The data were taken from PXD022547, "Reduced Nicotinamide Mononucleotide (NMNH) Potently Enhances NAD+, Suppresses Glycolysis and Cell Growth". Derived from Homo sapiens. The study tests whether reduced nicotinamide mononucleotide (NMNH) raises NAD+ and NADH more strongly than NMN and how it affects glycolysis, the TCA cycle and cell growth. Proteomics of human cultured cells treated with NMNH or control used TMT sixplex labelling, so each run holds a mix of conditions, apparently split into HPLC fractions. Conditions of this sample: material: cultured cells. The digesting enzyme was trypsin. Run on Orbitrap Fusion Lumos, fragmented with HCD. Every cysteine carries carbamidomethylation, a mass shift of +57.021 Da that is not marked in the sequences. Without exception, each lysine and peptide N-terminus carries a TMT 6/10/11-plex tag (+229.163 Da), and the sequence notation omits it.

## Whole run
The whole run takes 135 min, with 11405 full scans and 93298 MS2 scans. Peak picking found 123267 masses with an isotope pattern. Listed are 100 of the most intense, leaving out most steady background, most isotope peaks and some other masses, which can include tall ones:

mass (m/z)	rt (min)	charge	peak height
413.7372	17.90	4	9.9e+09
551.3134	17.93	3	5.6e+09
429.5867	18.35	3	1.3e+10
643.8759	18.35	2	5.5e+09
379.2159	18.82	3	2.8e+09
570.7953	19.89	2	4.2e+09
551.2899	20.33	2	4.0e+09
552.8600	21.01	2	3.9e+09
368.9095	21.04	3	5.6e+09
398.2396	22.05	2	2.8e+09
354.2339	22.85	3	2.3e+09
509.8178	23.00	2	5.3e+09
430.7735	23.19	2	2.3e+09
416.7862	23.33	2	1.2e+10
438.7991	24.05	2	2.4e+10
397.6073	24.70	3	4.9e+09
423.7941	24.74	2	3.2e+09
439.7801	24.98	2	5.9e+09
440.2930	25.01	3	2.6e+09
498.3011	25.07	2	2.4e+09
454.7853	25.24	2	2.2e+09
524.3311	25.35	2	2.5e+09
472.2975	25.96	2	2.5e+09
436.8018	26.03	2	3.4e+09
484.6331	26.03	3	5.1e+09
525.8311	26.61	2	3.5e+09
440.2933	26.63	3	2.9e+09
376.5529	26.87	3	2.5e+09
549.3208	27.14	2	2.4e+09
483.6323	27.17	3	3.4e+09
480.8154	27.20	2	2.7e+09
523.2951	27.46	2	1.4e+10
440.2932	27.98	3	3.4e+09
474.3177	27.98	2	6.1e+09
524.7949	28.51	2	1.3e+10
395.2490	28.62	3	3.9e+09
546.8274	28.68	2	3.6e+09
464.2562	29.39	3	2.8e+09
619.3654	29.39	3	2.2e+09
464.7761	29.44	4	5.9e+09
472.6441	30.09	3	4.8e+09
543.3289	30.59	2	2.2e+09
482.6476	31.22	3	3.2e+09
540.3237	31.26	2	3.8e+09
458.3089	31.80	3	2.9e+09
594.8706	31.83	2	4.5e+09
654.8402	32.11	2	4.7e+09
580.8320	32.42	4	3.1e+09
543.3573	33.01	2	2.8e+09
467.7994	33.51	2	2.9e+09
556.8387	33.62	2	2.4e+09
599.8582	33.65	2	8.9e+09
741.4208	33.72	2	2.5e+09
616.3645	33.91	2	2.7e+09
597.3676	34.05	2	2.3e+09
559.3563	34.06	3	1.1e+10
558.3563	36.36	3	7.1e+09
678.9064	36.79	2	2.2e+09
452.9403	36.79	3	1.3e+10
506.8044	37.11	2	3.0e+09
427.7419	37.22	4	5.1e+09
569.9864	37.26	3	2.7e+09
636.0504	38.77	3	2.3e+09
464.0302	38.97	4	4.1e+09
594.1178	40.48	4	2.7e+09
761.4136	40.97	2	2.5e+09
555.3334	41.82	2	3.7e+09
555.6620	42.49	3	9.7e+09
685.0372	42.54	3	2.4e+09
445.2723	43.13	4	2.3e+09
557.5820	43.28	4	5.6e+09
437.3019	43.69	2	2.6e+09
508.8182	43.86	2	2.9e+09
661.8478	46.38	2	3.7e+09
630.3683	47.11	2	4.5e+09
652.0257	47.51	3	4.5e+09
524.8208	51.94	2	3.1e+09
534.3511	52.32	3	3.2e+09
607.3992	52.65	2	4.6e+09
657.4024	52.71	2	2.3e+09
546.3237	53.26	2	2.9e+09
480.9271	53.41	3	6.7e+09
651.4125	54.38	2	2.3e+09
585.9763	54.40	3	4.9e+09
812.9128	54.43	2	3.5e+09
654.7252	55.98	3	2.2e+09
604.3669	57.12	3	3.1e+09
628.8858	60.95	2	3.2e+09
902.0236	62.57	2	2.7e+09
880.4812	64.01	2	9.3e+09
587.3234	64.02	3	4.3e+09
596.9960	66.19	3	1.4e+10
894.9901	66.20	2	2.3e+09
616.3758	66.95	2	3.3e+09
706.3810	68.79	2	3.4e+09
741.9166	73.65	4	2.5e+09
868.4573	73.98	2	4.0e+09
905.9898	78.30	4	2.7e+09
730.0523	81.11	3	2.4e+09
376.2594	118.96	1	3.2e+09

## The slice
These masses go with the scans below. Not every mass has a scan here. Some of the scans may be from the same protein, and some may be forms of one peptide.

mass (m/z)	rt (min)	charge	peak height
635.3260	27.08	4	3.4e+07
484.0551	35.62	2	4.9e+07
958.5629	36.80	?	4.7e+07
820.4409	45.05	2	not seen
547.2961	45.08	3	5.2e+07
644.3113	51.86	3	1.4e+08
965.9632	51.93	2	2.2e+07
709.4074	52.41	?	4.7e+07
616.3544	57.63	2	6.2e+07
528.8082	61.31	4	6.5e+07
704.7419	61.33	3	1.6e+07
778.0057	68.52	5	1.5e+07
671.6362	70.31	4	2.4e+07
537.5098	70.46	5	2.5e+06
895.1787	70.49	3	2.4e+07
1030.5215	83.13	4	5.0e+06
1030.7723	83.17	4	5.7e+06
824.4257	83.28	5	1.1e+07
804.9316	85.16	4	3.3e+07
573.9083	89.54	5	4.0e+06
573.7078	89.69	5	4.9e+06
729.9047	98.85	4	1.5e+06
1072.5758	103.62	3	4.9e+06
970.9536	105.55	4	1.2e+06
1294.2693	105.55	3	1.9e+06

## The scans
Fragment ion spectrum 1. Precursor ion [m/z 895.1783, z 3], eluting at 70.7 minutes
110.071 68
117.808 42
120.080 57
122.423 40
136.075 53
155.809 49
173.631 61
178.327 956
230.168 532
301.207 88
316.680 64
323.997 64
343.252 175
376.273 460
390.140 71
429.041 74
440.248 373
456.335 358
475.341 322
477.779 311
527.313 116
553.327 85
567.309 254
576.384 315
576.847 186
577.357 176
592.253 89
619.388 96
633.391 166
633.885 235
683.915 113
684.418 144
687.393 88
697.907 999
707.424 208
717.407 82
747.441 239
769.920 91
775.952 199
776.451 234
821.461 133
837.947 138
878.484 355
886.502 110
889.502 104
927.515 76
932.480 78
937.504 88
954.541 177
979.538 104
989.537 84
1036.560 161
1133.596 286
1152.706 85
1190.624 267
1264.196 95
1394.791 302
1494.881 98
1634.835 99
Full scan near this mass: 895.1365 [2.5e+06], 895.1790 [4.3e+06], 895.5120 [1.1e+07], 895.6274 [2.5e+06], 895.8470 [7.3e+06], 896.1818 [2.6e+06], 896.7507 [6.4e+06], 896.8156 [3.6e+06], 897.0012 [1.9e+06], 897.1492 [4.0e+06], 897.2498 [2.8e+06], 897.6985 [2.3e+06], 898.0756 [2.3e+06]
Proposed peptides: {"AALRPTDVVLEVGPGTGNMTVK": 0.99}
Ion assignments: tag ion = 230.168, b1 = 301.207, y1 = 376.273, y2 = 475.341, b7^2 = 477.779, b8^2 = 527.313, y9^2 = 567.309, y3 = 576.384, b9^2 = 576.847, b10^2 = 633.391, b11^2 = 697.907, y4 = 707.424, b12^2 = 747.441, b13^2 = 775.952, b13^2 isotope = 776.451, y5 = 821.461, y6 = 878.484, precursor-17^3 = 889.502, b7 = 954.541, y7 = 979.538, y8 = 1036.560, y9 = 1133.596, y10 = 1190.624, b11 = 1394.791

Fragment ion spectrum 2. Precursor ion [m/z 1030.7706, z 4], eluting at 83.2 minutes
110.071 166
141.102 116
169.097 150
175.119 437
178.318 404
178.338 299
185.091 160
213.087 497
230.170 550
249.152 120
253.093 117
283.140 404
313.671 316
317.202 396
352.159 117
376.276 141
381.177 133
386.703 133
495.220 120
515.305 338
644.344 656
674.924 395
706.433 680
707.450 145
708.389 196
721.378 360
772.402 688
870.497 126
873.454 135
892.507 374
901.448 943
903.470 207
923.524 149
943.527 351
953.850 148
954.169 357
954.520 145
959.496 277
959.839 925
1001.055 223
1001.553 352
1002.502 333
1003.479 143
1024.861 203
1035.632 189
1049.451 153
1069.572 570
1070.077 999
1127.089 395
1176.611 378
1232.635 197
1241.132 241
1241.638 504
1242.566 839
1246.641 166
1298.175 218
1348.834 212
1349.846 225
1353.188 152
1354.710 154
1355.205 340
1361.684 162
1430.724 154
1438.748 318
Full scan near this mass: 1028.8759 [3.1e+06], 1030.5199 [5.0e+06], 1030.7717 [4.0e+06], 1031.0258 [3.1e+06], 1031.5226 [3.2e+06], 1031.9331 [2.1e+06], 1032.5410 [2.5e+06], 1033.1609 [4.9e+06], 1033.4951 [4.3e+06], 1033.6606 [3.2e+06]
Proposed peptides: {"SPTEQEEPDPANLEVDHDFFQDKVWPHLALR picked at isotope +2": 0.98}
Ion assignments: Imm-H = 110.071, internal PA-28 = 141.102, internal PA = 169.097, y1 = 175.119, internal PD-28 = 185.091, internal PD = 213.087, tag ion = 230.170, internal DH = 253.093, internal PAN = 283.140, b1 = 317.202, internal VDH = 352.159, internal PDPA = 381.177, internal PDPAN = 495.220, b3 = 515.305, b4 = 644.344, y9^2 = 674.924, y6 = 706.433, b5 = 772.402, a6 = 873.454, y7 = 892.507, b6 = 901.448, y20^3 = 903.470, y13^2 = 943.527, y22^3 = 959.496, y22^3 isotope = 959.839, y14^2 = 1001.055, y14^2 isotope = 1001.553, y15^2 = 1069.572, y15^2 isotope = 1070.077, y16^2 = 1127.089, y17^2 = 1176.611, y18-17^2 = 1232.635, y18^2 = 1241.132, y18^2 isotope = 1241.638, b9 = 1242.566, y9 = 1348.834, y9 isotope = 1349.846, y20^2 = 1354.710, y20^2 isotope = 1355.205, y22^2 = 1438.748

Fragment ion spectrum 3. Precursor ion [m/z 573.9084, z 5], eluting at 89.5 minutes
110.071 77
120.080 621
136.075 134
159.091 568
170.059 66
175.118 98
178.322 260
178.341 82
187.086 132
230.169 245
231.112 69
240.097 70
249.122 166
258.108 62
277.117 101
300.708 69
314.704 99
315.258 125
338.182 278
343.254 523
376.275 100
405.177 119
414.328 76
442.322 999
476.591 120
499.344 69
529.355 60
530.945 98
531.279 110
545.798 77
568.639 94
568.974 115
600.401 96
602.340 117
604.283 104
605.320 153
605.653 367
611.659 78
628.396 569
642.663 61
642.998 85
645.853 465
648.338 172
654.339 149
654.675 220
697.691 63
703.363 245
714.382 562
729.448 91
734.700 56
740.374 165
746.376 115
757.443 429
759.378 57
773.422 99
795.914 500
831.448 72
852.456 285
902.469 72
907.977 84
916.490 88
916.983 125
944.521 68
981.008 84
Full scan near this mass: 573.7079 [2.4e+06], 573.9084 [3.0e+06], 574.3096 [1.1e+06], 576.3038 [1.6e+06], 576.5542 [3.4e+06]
Proposed peptides: {"IVWEFEQLYHSLKEHEYR picked at isotope +1": 0.99}
Ion assignments: Imm-H = 110.071, Imm-F = 120.080, Imm-Y = 136.075, Imm-W = 159.091, y1 = 175.118, tag ion = 230.169, internal EQ-18 = 240.097, internal EF-28 = 249.122, internal EQ = 258.108, internal EF = 277.117, a1 = 315.258, y2 = 338.182, b1 = 343.254, internal FEQ = 405.177, a2 = 414.328, b2 = 442.322, y9^3 = 476.591, y10^3 = 530.945, y10^3 isotope = 531.279, y6^2 = 545.798, y11^3 = 568.639, y11^3 isotope = 568.974, a3 = 600.401, y7^2 = 602.340, y4 = 604.283, b3 = 628.396, y8^2 = 645.853, y13^3 = 654.339, y13^3 isotope = 654.675, y14^3 = 703.363, y9^2 = 714.382, a4 = 729.448, y15^3 = 746.376, b4 = 757.443, y10^2 = 795.914, y11^2 = 852.456, y12-17^2 = 907.977, y12^2 = 916.490, y12^2 isotope = 916.983, y13^2 = 981.008

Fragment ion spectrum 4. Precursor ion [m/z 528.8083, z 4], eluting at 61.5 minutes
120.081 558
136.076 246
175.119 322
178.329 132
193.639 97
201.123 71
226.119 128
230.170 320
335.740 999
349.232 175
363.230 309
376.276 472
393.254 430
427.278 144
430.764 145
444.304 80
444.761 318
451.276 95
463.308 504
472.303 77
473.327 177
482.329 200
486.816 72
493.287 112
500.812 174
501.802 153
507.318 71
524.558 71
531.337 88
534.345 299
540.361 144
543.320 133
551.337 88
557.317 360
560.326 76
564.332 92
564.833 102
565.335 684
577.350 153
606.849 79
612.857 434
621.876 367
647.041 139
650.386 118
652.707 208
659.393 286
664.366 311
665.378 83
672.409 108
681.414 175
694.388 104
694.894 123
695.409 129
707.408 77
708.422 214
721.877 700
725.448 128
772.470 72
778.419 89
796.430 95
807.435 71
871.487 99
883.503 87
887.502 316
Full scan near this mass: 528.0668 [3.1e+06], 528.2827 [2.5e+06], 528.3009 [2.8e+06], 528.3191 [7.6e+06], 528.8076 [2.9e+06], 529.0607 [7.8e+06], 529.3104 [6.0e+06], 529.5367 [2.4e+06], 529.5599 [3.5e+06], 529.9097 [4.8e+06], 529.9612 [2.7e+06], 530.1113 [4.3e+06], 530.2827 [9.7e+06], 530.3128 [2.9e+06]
Proposed peptides: {"RLPEYPQVDDLLLRR": 0.99}
Ion assignments: Imm-Y = 136.076, y1 = 175.119, b1^2 = 193.639, internal PQ = 226.119, tag ion = 230.170, y5^2 = 335.740, b4^2 = 363.230, y6^2 = 393.254, y3-17 = 427.278, y3 = 444.304, b5^2 = 444.761, b2-17 = 482.329, b6^2 = 493.287, precursor-17^4 = 524.558, y4-17 = 540.361, b7^2 = 557.317, y9^2 = 564.332, y9^2 isotope = 564.833, b8^2 = 606.849, y10^2 = 612.857, b9^2 = 664.366, y11^2 = 694.388, y11^2 isotope = 694.894, b4-17 = 708.422, b10^2 = 721.877, b4 = 725.448, b11^2 = 778.419, y13^2 = 807.435, b5-17 = 871.487, y7-17 = 883.503

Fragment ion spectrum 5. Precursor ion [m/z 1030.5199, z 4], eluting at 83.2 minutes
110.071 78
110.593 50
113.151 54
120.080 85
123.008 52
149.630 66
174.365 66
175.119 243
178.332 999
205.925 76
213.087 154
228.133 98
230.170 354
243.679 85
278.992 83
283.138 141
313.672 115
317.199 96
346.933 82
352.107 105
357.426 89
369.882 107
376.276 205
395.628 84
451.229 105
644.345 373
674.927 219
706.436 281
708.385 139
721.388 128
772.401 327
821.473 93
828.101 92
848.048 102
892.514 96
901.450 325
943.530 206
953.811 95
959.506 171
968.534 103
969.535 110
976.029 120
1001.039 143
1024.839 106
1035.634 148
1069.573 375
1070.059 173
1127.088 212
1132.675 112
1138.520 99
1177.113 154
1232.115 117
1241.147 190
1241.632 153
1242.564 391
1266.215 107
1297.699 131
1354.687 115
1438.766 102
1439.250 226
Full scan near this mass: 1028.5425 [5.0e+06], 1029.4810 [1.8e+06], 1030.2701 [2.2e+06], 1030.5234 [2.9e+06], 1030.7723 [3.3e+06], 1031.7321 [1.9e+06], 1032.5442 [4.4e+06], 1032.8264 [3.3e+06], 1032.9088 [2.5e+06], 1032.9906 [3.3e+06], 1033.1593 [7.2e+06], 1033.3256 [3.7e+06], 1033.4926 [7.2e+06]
Proposed peptides: {"SPTEQEEPDPANLEVDHDFFQDKVWPHLALR picked at isotope +1": 0.75, "SPTEQEEPDPAN[Deamidated]LEVDHDFFQDKVWPHLALR": 0.20}
Ion assignments under the best match: Imm-H = 110.071, Imm-F = 120.080, y1 = 175.119, internal PD = 213.087, internal NL = 228.133, tag ion = 230.170, internal PAN = 283.138, b1 = 317.199, b4 = 644.345, y9^2 = 674.927, y6 = 706.436, b5 = 772.401, y7 = 892.514, b6 = 901.450, y13^2 = 943.530, y22^3 = 959.506, y14^2 = 1001.039, y15^2 = 1069.573, y16^2 = 1127.088, y18^2 = 1241.147, b9 = 1242.564, y19^2 = 1297.699, y20^2 = 1354.687, y22^2 = 1438.766

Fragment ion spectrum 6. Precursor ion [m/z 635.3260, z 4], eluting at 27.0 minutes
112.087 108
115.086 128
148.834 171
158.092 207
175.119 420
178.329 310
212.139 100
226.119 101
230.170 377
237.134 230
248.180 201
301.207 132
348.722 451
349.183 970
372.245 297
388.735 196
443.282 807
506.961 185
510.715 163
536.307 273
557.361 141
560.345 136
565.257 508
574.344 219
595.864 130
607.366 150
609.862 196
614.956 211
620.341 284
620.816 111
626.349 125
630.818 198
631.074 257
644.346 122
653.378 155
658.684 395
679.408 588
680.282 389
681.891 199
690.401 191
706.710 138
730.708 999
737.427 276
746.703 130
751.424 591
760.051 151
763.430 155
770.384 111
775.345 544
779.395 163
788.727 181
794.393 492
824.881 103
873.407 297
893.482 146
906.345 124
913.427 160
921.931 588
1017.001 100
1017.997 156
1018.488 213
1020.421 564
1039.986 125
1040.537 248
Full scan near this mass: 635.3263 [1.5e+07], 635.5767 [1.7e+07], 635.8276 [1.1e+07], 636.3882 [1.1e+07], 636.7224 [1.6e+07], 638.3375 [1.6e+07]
Proposed peptides: {"AAAPRPPVSAASGRPQDDTDSSR": 0.99}
Ion assignments: Imm-R-17 = 112.087, y1-17 = 158.092, y1 = 175.119, internal PQ = 226.119, tag ion = 230.170, b1 = 301.207, b5^2 = 348.722, y3 = 349.183, b2 = 372.245, b6-17^2 = 388.735, b3 = 443.282, b14^3 = 506.961, y9^2 = 510.715, y5 = 565.257, b10^2 = 574.344, b11^2 = 609.862, y18^3 = 614.956, b17^3 = 620.341, precursor-18^4 = 630.818, precursor-17^4 = 631.074, b12^2 = 653.378, b18^3 = 658.684, b5-17 = 679.408, y6 = 680.282, b13^2 = 681.891, b20^3 = 730.708, y22^3 = 746.703, b14-17^2 = 751.424, y15^2 = 775.345, b22^3 = 788.727, y16^2 = 824.881, y17^2 = 873.407, y8-17 = 906.345, y18-17^2 = 913.427, y18^2 = 921.931, y9 = 1020.421

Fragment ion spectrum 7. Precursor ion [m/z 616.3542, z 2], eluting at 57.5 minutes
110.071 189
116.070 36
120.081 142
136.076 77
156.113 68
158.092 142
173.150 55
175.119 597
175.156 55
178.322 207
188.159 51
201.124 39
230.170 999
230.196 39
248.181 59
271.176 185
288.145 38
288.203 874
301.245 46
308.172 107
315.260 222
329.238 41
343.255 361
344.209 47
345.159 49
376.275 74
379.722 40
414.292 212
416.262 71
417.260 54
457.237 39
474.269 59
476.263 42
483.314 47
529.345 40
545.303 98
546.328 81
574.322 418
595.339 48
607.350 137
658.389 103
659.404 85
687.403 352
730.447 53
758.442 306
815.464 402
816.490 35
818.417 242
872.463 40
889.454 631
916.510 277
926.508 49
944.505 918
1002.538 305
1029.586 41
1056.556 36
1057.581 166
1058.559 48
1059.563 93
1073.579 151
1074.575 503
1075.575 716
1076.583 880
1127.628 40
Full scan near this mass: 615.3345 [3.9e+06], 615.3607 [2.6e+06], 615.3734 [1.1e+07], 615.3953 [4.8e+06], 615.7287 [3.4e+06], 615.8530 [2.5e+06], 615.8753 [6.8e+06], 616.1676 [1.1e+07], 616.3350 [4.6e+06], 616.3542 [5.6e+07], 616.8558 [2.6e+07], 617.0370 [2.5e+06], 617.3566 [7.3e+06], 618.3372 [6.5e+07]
Proposed peptides: {"LACLAGELR": 0.99}
Ion assignments: y1-17 = 158.092, y1 = 175.119, tag ion = 230.170, y2-17 = 271.176, y2 = 288.203, a1 = 315.260, b1 = 343.255, internal ACL = 345.159, b2 = 414.292, y4-17 = 457.237, y4 = 474.269, y5 = 545.303, a3 = 546.328, b3 = 574.322, precursor-18^2 = 607.350, y6 = 658.389, b4 = 687.403, a5 = 730.447, b5 = 758.442, b6 = 815.464, y7 = 818.417, y8 = 889.454, a7 = 916.510, b7 = 944.505, b8 = 1057.581

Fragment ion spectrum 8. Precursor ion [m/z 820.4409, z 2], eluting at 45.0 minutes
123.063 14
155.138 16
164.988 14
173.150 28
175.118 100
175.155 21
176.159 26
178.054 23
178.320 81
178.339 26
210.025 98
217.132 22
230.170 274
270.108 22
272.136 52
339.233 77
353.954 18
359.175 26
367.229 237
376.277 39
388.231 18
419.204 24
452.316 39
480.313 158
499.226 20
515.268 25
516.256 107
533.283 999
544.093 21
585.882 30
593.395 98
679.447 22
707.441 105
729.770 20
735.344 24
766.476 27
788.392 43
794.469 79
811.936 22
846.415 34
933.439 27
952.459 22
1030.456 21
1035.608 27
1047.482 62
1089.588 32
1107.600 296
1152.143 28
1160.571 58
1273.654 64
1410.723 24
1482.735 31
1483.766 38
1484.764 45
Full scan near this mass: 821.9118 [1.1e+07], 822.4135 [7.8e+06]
Proposed peptides: {"HLLNSPTDPFNR": 0.99}
Ion assignments: y1 = 175.118, tag ion = 230.170, y2-17 = 272.136, a1 = 339.233, b1 = 367.229, y3-17 = 419.204, a2 = 452.316, b2 = 480.313, y4-18 = 515.268, y4-17 = 516.256, y4 = 533.283, b3 = 593.395, a4 = 679.447, b4 = 707.441, a5 = 766.476, b5 = 794.469, precursor-17^2 = 811.936, y7 = 846.415, y8 = 933.439, y9-17 = 1030.456, y9 = 1047.482, b8-18 = 1089.588, b8 = 1107.600, y10 = 1160.571, y11 = 1273.654

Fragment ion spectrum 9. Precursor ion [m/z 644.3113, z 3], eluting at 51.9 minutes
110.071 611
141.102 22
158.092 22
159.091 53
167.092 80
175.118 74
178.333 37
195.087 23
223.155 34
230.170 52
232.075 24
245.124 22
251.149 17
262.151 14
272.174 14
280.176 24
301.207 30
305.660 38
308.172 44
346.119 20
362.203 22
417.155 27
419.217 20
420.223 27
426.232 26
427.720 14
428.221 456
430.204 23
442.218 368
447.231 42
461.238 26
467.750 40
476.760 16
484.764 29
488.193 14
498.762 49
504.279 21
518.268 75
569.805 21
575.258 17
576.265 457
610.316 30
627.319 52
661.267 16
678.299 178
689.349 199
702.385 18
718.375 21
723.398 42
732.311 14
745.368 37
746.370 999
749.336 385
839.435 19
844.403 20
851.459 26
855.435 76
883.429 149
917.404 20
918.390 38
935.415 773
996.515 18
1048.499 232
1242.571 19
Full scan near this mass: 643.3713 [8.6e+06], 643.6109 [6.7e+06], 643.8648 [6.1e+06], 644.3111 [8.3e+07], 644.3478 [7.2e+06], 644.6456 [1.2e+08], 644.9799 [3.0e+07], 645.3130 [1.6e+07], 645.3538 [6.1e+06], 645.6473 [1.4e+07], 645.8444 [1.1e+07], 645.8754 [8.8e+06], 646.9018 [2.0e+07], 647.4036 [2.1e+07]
Proposed peptides: {"ACDLGHIWACANASR": 0.99}
Ion assignments: Imm-H = 110.071, y1-17 = 158.092, Imm-W = 159.091, internal GH-28 = 167.092, y1 = 175.118, internal GH = 195.087, internal HI-28 = 223.155, tag ion = 230.170, internal AC = 232.075, y2-17 = 245.124, internal HI = 251.149, y2 = 262.151, b1 = 301.207, internal LGH = 308.172, internal CAN = 346.119, internal ACAN = 417.155, y4-17 = 430.204, b6^2 = 442.218, y4 = 447.231, b2 = 461.238, b7^2 = 498.762, y5 = 518.268, b3 = 576.265, b9^2 = 627.319, y6-17 = 661.267, y6 = 678.299, b4 = 689.349, a5 = 718.375, y7-17 = 732.311, b5 = 746.370, y7 = 749.336, a6 = 855.435, b6 = 883.429, y8-18 = 917.404, y8-17 = 918.390, y8 = 935.415, b7 = 996.515, y9 = 1048.499, y11 = 1242.571

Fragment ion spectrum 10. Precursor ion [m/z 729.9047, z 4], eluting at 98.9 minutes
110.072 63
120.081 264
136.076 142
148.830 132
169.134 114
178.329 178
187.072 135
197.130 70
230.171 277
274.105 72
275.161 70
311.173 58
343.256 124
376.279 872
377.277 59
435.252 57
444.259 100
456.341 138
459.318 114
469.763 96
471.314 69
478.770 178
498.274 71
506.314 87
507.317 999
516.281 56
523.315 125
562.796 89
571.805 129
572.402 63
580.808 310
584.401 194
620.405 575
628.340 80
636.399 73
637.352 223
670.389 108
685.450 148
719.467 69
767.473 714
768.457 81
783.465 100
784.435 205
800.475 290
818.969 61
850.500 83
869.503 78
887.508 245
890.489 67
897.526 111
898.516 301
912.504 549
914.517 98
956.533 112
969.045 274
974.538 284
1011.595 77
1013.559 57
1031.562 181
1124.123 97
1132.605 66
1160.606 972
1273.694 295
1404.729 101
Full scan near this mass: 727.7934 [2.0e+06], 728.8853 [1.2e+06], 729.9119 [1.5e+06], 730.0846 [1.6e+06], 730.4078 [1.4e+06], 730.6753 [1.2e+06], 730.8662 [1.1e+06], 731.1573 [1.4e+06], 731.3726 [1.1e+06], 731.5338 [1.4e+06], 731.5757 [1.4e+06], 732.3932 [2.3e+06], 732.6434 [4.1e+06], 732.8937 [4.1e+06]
Proposed peptides: {"IQPDTIIQVWREDIPVNYMK": 0.90}
Ion assignments: Imm-Y = 136.076, tag ion = 230.171, internal PVN = 311.173, b1 = 343.256, y1 = 376.279, b2 = 471.314, y2 = 507.317, y3 = 670.389, b5 = 784.435, b6 = 897.526, b13^2 = 912.504, b14^2 = 969.045, b17^2 = 1124.123

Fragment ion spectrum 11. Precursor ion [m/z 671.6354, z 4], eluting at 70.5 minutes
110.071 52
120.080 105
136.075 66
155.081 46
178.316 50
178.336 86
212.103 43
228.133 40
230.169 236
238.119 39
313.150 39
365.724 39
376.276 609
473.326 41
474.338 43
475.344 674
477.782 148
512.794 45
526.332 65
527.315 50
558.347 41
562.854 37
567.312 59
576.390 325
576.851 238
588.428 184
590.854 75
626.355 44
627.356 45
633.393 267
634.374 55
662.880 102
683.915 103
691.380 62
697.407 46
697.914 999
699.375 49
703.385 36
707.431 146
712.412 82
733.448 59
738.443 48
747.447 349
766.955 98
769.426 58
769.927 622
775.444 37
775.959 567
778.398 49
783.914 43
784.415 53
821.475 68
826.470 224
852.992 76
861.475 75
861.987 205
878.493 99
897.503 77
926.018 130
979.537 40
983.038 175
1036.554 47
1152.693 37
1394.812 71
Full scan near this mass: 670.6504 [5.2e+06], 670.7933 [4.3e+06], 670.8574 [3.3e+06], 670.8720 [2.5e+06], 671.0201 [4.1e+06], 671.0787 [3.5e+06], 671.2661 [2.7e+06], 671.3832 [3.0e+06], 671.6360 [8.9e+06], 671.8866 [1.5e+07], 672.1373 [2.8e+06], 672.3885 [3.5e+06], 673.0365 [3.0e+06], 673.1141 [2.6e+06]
The same neutral mass as scan 1, at another charge and at about the same time. Shared peaks include that scan's y2, y3, y4, y5, y6, y7, y8 and y9^2.
Proposed peptides: {"AALRPTDVVLEVGPGTGNMTVK": 0.99}
Ion assignments: internal GP = 155.081, internal GPG = 212.103, tag ion = 230.169, internal GPGT = 313.150, y1 = 376.276, y2 = 475.344, b7^2 = 477.782, b8^2 = 527.315, y9^2 = 567.312, y3 = 576.390, b9^2 = 576.851, b10^2 = 633.393, b11^2 = 697.914, y4 = 707.431, b12-18^2 = 738.443, b12^2 = 747.447, b13-18^2 = 766.955, b13^2 = 775.959, y5 = 821.475, b15^2 = 852.992, y6-17 = 861.475, y6 = 878.493, y7 = 979.537, y8 = 1036.554, b9 = 1152.693, b11 = 1394.812

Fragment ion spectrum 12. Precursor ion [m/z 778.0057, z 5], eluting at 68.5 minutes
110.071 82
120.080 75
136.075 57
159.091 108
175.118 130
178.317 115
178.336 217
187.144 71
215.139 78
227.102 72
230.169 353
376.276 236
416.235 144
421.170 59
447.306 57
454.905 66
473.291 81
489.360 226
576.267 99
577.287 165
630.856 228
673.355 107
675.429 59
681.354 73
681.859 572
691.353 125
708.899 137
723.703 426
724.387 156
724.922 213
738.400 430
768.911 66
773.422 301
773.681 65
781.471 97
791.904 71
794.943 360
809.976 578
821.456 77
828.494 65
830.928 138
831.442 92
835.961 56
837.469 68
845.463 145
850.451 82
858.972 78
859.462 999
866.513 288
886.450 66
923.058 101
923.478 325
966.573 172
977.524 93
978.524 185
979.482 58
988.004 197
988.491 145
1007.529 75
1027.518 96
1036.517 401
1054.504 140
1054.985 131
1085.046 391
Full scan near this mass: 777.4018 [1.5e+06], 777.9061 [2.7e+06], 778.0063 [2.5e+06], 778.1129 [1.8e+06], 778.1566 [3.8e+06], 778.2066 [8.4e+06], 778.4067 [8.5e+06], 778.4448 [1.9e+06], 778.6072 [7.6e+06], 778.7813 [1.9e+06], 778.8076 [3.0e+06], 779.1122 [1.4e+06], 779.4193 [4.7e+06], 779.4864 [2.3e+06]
Proposed peptides: {"ADCSNIDKILEPPEGQDEGVWKYEHLR": 0.99}
Ion assignments: Imm-H = 110.071, Imm-Y = 136.075, Imm-W = 159.091, y1 = 175.118, internal EP = 227.102, tag ion = 230.169, b2 = 416.235, internal DK = 473.291, b3 = 576.267, y7^2 = 630.856, b8^2 = 681.859, y15^3 = 691.353, y9^2 = 708.899, y16^3 = 723.703, b9^2 = 738.400, y10^2 = 773.422, b10^2 = 794.943, y11^2 = 830.928, b11-18^2 = 850.451, b11^2 = 859.462, y12-17^2 = 886.450, y13^2 = 923.478, y14-17^2 = 979.482, y14^2 = 988.004, y15-18^2 = 1027.518, y15^2 = 1036.517, y16^2 = 1085.046

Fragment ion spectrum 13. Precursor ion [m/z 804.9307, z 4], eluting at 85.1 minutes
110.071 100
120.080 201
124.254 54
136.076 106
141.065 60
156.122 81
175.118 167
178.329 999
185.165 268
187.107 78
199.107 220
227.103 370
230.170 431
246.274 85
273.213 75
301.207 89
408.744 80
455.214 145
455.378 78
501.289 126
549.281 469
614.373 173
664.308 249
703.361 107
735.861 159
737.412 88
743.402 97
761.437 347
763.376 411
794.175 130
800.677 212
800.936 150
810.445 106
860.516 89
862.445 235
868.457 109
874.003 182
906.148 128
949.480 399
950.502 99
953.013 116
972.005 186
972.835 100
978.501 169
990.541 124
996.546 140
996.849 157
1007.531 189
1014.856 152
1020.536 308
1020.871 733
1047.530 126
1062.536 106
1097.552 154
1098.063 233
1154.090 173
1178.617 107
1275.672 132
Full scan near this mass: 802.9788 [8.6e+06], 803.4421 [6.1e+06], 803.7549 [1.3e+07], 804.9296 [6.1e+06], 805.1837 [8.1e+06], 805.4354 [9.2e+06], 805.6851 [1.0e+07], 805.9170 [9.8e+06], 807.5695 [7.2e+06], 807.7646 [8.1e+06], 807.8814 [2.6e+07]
Proposed peptides: {"AAELFVETIAKDAYCCAQQGKR": 0.90}
Ion assignments: Imm-F = 120.080, Imm-Y = 136.076, y1 = 175.118, tag ion = 230.170, a1 = 273.213, b1 = 301.207, b3 = 501.289, b4 = 614.373, y10^2 = 735.861, y15^3 = 743.402, b5 = 761.437, precursor-17^4 = 800.677, b6 = 860.516, y18^3 = 868.457, b12^2 = 874.003, y19^3 = 906.148, y12^2 = 972.005, y21^3 = 972.835, y13^2 = 1007.531, b21^3 = 1014.856

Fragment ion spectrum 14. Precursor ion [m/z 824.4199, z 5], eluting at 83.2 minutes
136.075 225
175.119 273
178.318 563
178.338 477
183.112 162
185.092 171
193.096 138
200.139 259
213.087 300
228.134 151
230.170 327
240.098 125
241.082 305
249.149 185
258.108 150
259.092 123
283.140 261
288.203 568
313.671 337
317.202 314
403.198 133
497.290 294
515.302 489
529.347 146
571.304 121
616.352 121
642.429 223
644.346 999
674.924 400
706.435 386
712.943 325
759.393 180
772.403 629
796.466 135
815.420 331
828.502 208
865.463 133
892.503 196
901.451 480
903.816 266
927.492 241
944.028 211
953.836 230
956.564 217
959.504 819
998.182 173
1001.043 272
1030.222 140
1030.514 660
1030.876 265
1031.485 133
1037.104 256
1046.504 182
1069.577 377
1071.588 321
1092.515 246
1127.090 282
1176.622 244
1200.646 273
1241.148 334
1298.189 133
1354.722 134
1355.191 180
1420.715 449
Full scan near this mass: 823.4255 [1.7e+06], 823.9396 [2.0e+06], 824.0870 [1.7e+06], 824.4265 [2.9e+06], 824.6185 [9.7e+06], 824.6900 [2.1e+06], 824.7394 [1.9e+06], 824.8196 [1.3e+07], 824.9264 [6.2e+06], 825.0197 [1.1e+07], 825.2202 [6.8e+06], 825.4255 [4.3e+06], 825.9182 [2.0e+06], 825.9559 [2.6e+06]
Proposed peptides: {"SPTEQEEPDPANLEVDHDFFQDKVWPHLALR": 0.99}
Ion assignments: y1 = 175.119, internal PD-28 = 185.092, internal NL-28 = 200.139, internal PD = 213.087, internal NL = 228.134, tag ion = 230.170, internal EQ-18 = 240.098, internal EE-18 = 241.082, internal EQ = 258.108, internal EE = 259.092, internal PAN = 283.140, y2 = 288.203, b1 = 317.202, b3-18 = 497.290, b3 = 515.302, a4 = 616.352, b4 = 644.346, y9^2 = 674.924, y6 = 706.435, b5 = 772.403, y11^2 = 796.466, y19^3 = 865.463, b6 = 901.451, y22^3 = 959.504, y14^2 = 1001.043, y15^2 = 1069.577, y16^2 = 1127.090, y17^2 = 1176.622, y18^2 = 1241.148, y20^2 = 1354.722

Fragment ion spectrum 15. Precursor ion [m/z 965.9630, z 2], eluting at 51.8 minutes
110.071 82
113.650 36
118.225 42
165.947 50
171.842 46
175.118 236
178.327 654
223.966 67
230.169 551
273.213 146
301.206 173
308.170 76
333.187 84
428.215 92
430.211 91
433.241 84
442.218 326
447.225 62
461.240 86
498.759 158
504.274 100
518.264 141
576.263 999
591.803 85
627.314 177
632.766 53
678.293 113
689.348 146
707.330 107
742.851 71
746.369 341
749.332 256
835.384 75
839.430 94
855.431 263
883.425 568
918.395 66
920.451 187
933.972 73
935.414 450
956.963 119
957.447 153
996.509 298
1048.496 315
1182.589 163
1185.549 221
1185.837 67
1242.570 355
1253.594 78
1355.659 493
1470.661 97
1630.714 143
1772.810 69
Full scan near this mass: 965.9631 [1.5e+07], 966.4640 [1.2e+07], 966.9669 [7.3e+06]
The same neutral mass as scan 9, in a different charge state and at about the same time. Shared peaks include that scan's y1, y4, y5, y6, y7, y8, y9 and y11.
Proposed peptides: {"ACDLGHIWACANASR": 0.99}
Ion assignments: Imm-H = 110.071, y1 = 175.118, tag ion = 230.169, a1 = 273.213, b1 = 301.206, internal LGH = 308.170, y3 = 333.187, a2 = 433.241, y4 = 447.225, b2 = 461.240, b7^2 = 498.759, y5 = 518.264, b3 = 576.263, b8^2 = 591.803, b9^2 = 627.314, y6 = 678.293, b4 = 689.348, b10^2 = 707.330, b11^2 = 742.851, b5 = 746.369, y7 = 749.332, b13^2 = 835.384, a6 = 855.431, b6 = 883.425, y8-17 = 918.395, y8 = 935.414, precursor-18^2 = 956.963, precursor-17^2 = 957.447, b7 = 996.509, y9 = 1048.496, b8 = 1182.589, y10 = 1185.549, y11 = 1242.570, y12 = 1355.659, y14 = 1630.714

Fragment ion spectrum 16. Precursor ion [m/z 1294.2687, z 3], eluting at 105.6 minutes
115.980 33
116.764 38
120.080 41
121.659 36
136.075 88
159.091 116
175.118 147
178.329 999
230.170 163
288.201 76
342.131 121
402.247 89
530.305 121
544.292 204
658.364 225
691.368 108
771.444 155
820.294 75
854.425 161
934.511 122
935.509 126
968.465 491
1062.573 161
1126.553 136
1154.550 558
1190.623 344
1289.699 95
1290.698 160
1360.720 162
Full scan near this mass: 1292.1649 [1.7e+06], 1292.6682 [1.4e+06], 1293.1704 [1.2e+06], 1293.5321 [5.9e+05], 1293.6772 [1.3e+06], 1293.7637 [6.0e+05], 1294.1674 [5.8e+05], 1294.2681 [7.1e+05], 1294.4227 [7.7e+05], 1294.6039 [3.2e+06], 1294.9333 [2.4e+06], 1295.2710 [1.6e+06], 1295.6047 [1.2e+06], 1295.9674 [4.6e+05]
Proposed peptides: {"AQDFYNWPDESFDEMDSTLAVQQYIQQNIR": 0.99}
Ion assignments: Imm-F = 120.080, Imm-Y = 136.075, Imm-W = 159.091, y1 = 175.118, tag ion = 230.170, y2 = 288.201, internal PDE = 342.131, y3 = 402.247, y4 = 530.305, b3 = 544.292, y5 = 658.364, b4 = 691.368, y6 = 771.444, b5 = 854.425, y7 = 934.511, y7 isotope = 935.509, b6 = 968.465, y8 = 1062.573, a7 = 1126.553, b7 = 1154.550, y9 = 1190.623, y10 = 1289.699, y11 = 1360.720

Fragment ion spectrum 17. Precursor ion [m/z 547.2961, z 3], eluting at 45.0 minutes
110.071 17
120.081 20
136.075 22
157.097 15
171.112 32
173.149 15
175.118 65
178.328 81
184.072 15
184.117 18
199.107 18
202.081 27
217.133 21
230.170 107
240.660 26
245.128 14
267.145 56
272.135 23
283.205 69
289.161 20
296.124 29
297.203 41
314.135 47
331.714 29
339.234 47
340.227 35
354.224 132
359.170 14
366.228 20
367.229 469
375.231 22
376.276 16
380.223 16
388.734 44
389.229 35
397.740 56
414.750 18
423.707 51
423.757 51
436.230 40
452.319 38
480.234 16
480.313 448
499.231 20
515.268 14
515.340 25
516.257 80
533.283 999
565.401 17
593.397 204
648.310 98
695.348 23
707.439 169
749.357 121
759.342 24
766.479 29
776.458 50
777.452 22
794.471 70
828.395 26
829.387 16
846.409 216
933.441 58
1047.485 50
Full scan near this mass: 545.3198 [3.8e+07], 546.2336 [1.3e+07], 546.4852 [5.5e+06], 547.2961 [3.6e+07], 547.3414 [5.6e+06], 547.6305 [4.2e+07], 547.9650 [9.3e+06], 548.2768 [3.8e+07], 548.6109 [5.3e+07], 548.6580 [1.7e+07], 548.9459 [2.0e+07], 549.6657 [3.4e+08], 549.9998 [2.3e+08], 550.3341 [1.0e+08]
The same neutral mass as scan 8, in a different charge state and at about the same time. The peaks in common include scan 8's b3, b4, b5, y1, y4, y7, y8 and y9.
Proposed peptides: {"HLLNSPTDPFNR": 0.99}
Ion assignments: Imm-H = 110.071, Imm-F = 120.081, internal PT-28 = 171.112, y1 = 175.118, internal NS-18 = 184.072, b1^2 = 184.117, internal PT = 199.107, internal NS = 202.081, internal PF-28 = 217.133, tag ion = 230.170, b2^2 = 240.660, internal PF = 245.128, y4^2 = 267.145, y2-17 = 272.135, y2 = 289.161, internal PTD-18 = 296.124, b3^2 = 297.203, internal PTD = 314.135, a1 = 339.234, b4^2 = 354.224, internal PFN = 359.170, b1 = 367.229, b5-18^2 = 388.734, b5-17^2 = 389.229, b5^2 = 397.740, y7^2 = 423.707, y3 = 436.230, a2 = 452.319, b2 = 480.313, y4-17 = 516.257, y4 = 533.283, a3 = 565.401, b3 = 593.397, y5 = 648.310, b4 = 707.439, y6 = 749.357, a5 = 766.479, b5-18 = 776.458, b5-17 = 777.452, b5 = 794.471, y7-18 = 828.395, y7-17 = 829.387, y7 = 846.409, y8 = 933.441, y9 = 1047.485

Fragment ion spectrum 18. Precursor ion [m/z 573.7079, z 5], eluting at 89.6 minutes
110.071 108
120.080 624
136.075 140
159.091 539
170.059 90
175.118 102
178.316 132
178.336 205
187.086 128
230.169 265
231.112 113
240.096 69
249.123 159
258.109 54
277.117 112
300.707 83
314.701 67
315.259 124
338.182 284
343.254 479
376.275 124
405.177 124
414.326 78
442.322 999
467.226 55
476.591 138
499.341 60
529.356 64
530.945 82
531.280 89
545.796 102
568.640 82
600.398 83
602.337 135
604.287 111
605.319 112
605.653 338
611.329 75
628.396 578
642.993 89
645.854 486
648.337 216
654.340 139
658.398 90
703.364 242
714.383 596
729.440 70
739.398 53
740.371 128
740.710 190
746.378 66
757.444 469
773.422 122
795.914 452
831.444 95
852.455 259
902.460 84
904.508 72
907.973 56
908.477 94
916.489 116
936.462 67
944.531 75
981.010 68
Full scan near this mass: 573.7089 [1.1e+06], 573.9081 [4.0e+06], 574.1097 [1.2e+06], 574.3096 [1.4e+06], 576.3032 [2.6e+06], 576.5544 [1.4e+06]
Proposed peptides: {"IVWEFEQLYHSLKEHEYR": 0.99}
Ion assignments: Imm-H = 110.071, Imm-F = 120.080, Imm-Y = 136.075, Imm-W = 159.091, y1 = 175.118, tag ion = 230.169, internal EQ-18 = 240.096, internal EF-28 = 249.123, internal EQ = 258.109, internal EF = 277.117, a1 = 315.259, y2 = 338.182, b1 = 343.254, internal FEQ = 405.177, a2 = 414.326, b2 = 442.322, y3 = 467.226, y9^3 = 476.591, y10^3 = 530.945, y10^3 isotope = 531.280, y6^2 = 545.796, y11^3 = 568.640, y7^2 = 602.337, y4 = 604.287, y12^3 = 611.329, b3 = 628.396, y8^2 = 645.854, y13^3 = 654.340, y14^3 = 703.364, y9^2 = 714.383, y15^3 = 746.378, b4 = 757.444, y10^2 = 795.914, y11^2 = 852.455, b5 = 904.508, y12-17^2 = 907.973, y12-17^2 isotope = 908.477, y12^2 = 916.489, y13^2 = 981.010

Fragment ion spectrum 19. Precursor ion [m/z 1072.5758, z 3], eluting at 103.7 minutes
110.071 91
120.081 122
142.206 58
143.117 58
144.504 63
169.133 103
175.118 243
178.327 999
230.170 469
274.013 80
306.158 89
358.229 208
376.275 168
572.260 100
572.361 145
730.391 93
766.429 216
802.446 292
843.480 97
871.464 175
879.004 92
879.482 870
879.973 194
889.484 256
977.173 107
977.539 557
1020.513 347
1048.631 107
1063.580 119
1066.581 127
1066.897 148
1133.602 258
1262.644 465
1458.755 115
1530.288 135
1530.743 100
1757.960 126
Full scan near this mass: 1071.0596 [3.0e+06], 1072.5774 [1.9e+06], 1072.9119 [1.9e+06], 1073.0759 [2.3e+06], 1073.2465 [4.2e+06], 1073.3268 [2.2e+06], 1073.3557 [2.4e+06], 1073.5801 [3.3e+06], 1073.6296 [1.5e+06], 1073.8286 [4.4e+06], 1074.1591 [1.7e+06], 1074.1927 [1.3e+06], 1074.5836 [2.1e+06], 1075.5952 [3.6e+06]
Proposed peptides: {"QTLTESMLEPVPELKEQIQAWMR": 0.99}
Ion assignments: y1 = 175.118, tag ion = 230.170, y2 = 306.158, b1 = 358.229, b3 = 572.361, y10^2 = 766.429, b5 = 802.446, b6-18 = 871.464, y12^2 = 879.482, b6 = 889.484, y14^2 = 977.539, b7 = 1020.513, precursor-18^3 = 1066.581, precursor-17^3 = 1066.897, b8 = 1133.602, b9 = 1262.644, b11 = 1458.755, y12 = 1757.960

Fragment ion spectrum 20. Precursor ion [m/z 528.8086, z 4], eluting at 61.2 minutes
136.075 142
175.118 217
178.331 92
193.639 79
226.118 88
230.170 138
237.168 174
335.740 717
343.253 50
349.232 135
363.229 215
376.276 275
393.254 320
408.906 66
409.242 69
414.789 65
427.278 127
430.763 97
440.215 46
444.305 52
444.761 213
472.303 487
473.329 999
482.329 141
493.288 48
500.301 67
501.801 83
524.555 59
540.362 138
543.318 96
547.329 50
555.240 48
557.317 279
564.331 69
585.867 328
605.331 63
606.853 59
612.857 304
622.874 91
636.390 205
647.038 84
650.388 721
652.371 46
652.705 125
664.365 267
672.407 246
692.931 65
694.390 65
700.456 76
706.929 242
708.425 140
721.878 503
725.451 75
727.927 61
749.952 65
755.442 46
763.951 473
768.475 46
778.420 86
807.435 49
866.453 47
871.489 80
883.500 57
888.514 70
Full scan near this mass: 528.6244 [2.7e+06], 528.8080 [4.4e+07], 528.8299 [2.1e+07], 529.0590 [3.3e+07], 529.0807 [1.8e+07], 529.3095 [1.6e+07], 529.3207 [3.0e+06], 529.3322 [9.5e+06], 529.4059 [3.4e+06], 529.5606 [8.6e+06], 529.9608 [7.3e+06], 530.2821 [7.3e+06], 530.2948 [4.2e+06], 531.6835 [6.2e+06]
Same precursor as scan 4 and at about the same time. The peaks in common include that scan's y1, y3, y5^2, y6^2, y9^2, y10^2, y11^2 and y13^2.
Proposed peptides: {"RLPEYPQVDDLLLRR": 0.99}
Ion assignments: Imm-Y = 136.075, y1 = 175.118, b1^2 = 193.639, internal PQ = 226.118, tag ion = 230.170, y5^2 = 335.740, b4^2 = 363.229, y6^2 = 393.254, y10^3 = 408.906, y10^3 isotope = 409.242, y3-17 = 427.278, internal PQVD = 440.215, y3 = 444.305, b5^2 = 444.761, b2-17 = 482.329, b6^2 = 493.288, y8^2 = 500.301, precursor-17^4 = 524.555, y4-17 = 540.362, internal PQVDD = 555.240, b7^2 = 557.317, y9^2 = 564.331, b8^2 = 606.853, y10^2 = 612.857, b9^2 = 664.365, y11^2 = 694.390, b4-17 = 708.425, b10^2 = 721.878, b4 = 725.451, y6-17 = 768.475, b11^2 = 778.420, y13^2 = 807.435, b5-17 = 871.489, y7-17 = 883.500, b5 = 888.514

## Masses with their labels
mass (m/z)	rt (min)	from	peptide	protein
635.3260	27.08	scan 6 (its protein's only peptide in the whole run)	AAAPRPPVSAASGRPQDDTDSSR	WIPF2 (rests on one peptide)
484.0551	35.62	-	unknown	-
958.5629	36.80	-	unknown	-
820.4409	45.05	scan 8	HLLNSPTDPFNR	UBE4B
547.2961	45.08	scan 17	HLLNSPTDPFNR	UBE4B
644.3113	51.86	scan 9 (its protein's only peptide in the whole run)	ACDLGHIWACANASR	COA7 (rests on one peptide)
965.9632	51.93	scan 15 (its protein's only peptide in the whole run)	ACDLGHIWACANASR	COA7 (rests on one peptide)
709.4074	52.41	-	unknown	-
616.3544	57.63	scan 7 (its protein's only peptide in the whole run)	LACLAGELR	CD320 (rests on one peptide)
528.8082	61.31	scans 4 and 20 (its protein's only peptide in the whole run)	RLPEYPQVDDLLLRR	EIF2B4 (rests on one peptide)
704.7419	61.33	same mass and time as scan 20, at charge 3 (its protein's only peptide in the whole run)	RLPEYPQVDDLLLRR	EIF2B4 (rests on one peptide)
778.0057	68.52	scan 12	ADCSNIDKILEPPEGQDEGVWKYEHLR	MOB4
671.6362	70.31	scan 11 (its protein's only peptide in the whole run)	AALRPTDVVLEVGPGTGNMTVK	DIMT1 (rests on one peptide)
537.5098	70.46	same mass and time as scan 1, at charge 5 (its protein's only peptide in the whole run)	AALRPTDVVLEVGPGTGNMTVK	DIMT1 (rests on one peptide)
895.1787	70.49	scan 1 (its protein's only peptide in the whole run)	AALRPTDVVLEVGPGTGNMTVK	DIMT1 (rests on one peptide)
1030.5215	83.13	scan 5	SPTEQEEPDPANLEVDHDFFQDKVWPHLALR picked at isotope +1 (uncertain)	FOXRED1
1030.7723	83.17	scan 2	SPTEQEEPDPANLEVDHDFFQDKVWPHLALR picked at isotope +2	FOXRED1
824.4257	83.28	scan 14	SPTEQEEPDPANLEVDHDFFQDKVWPHLALR	FOXRED1
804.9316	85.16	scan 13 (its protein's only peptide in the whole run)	AAELFVETIAKDAYCCAQQGKR	POLE4 (rests on one peptide)
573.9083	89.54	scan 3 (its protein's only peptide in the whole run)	IVWEFEQLYHSLKEHEYR picked at isotope +1	TRIM27 (rests on one peptide)
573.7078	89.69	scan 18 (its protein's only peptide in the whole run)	IVWEFEQLYHSLKEHEYR	TRIM27 (rests on one peptide)
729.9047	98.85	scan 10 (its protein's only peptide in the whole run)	IQPDTIIQVWREDIPVNYMK	HEXA (rests on one peptide)
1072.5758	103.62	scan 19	QTLTESMLEPVPELKEQIQAWMR	UBE4B
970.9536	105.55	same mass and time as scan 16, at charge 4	AQDFYNWPDESFDEMDSTLAVQQYIQQNIR	MOB4
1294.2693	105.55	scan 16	AQDFYNWPDESFDEMDSTLAVQQYIQQNIR	MOB4

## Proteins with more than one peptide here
- Scans 8, 17 and 19: 2 peptides of Ubiquitin conjugation factor E4 B (UBE4B, O95155). These scans cover residues 1261-1295 of its 1302 residues.
- Scans 12 and 16: 2 peptides of MOB-like protein phocein (MOB4, Q9Y3A3). These scans cover residues 19-75 of its 225 residues.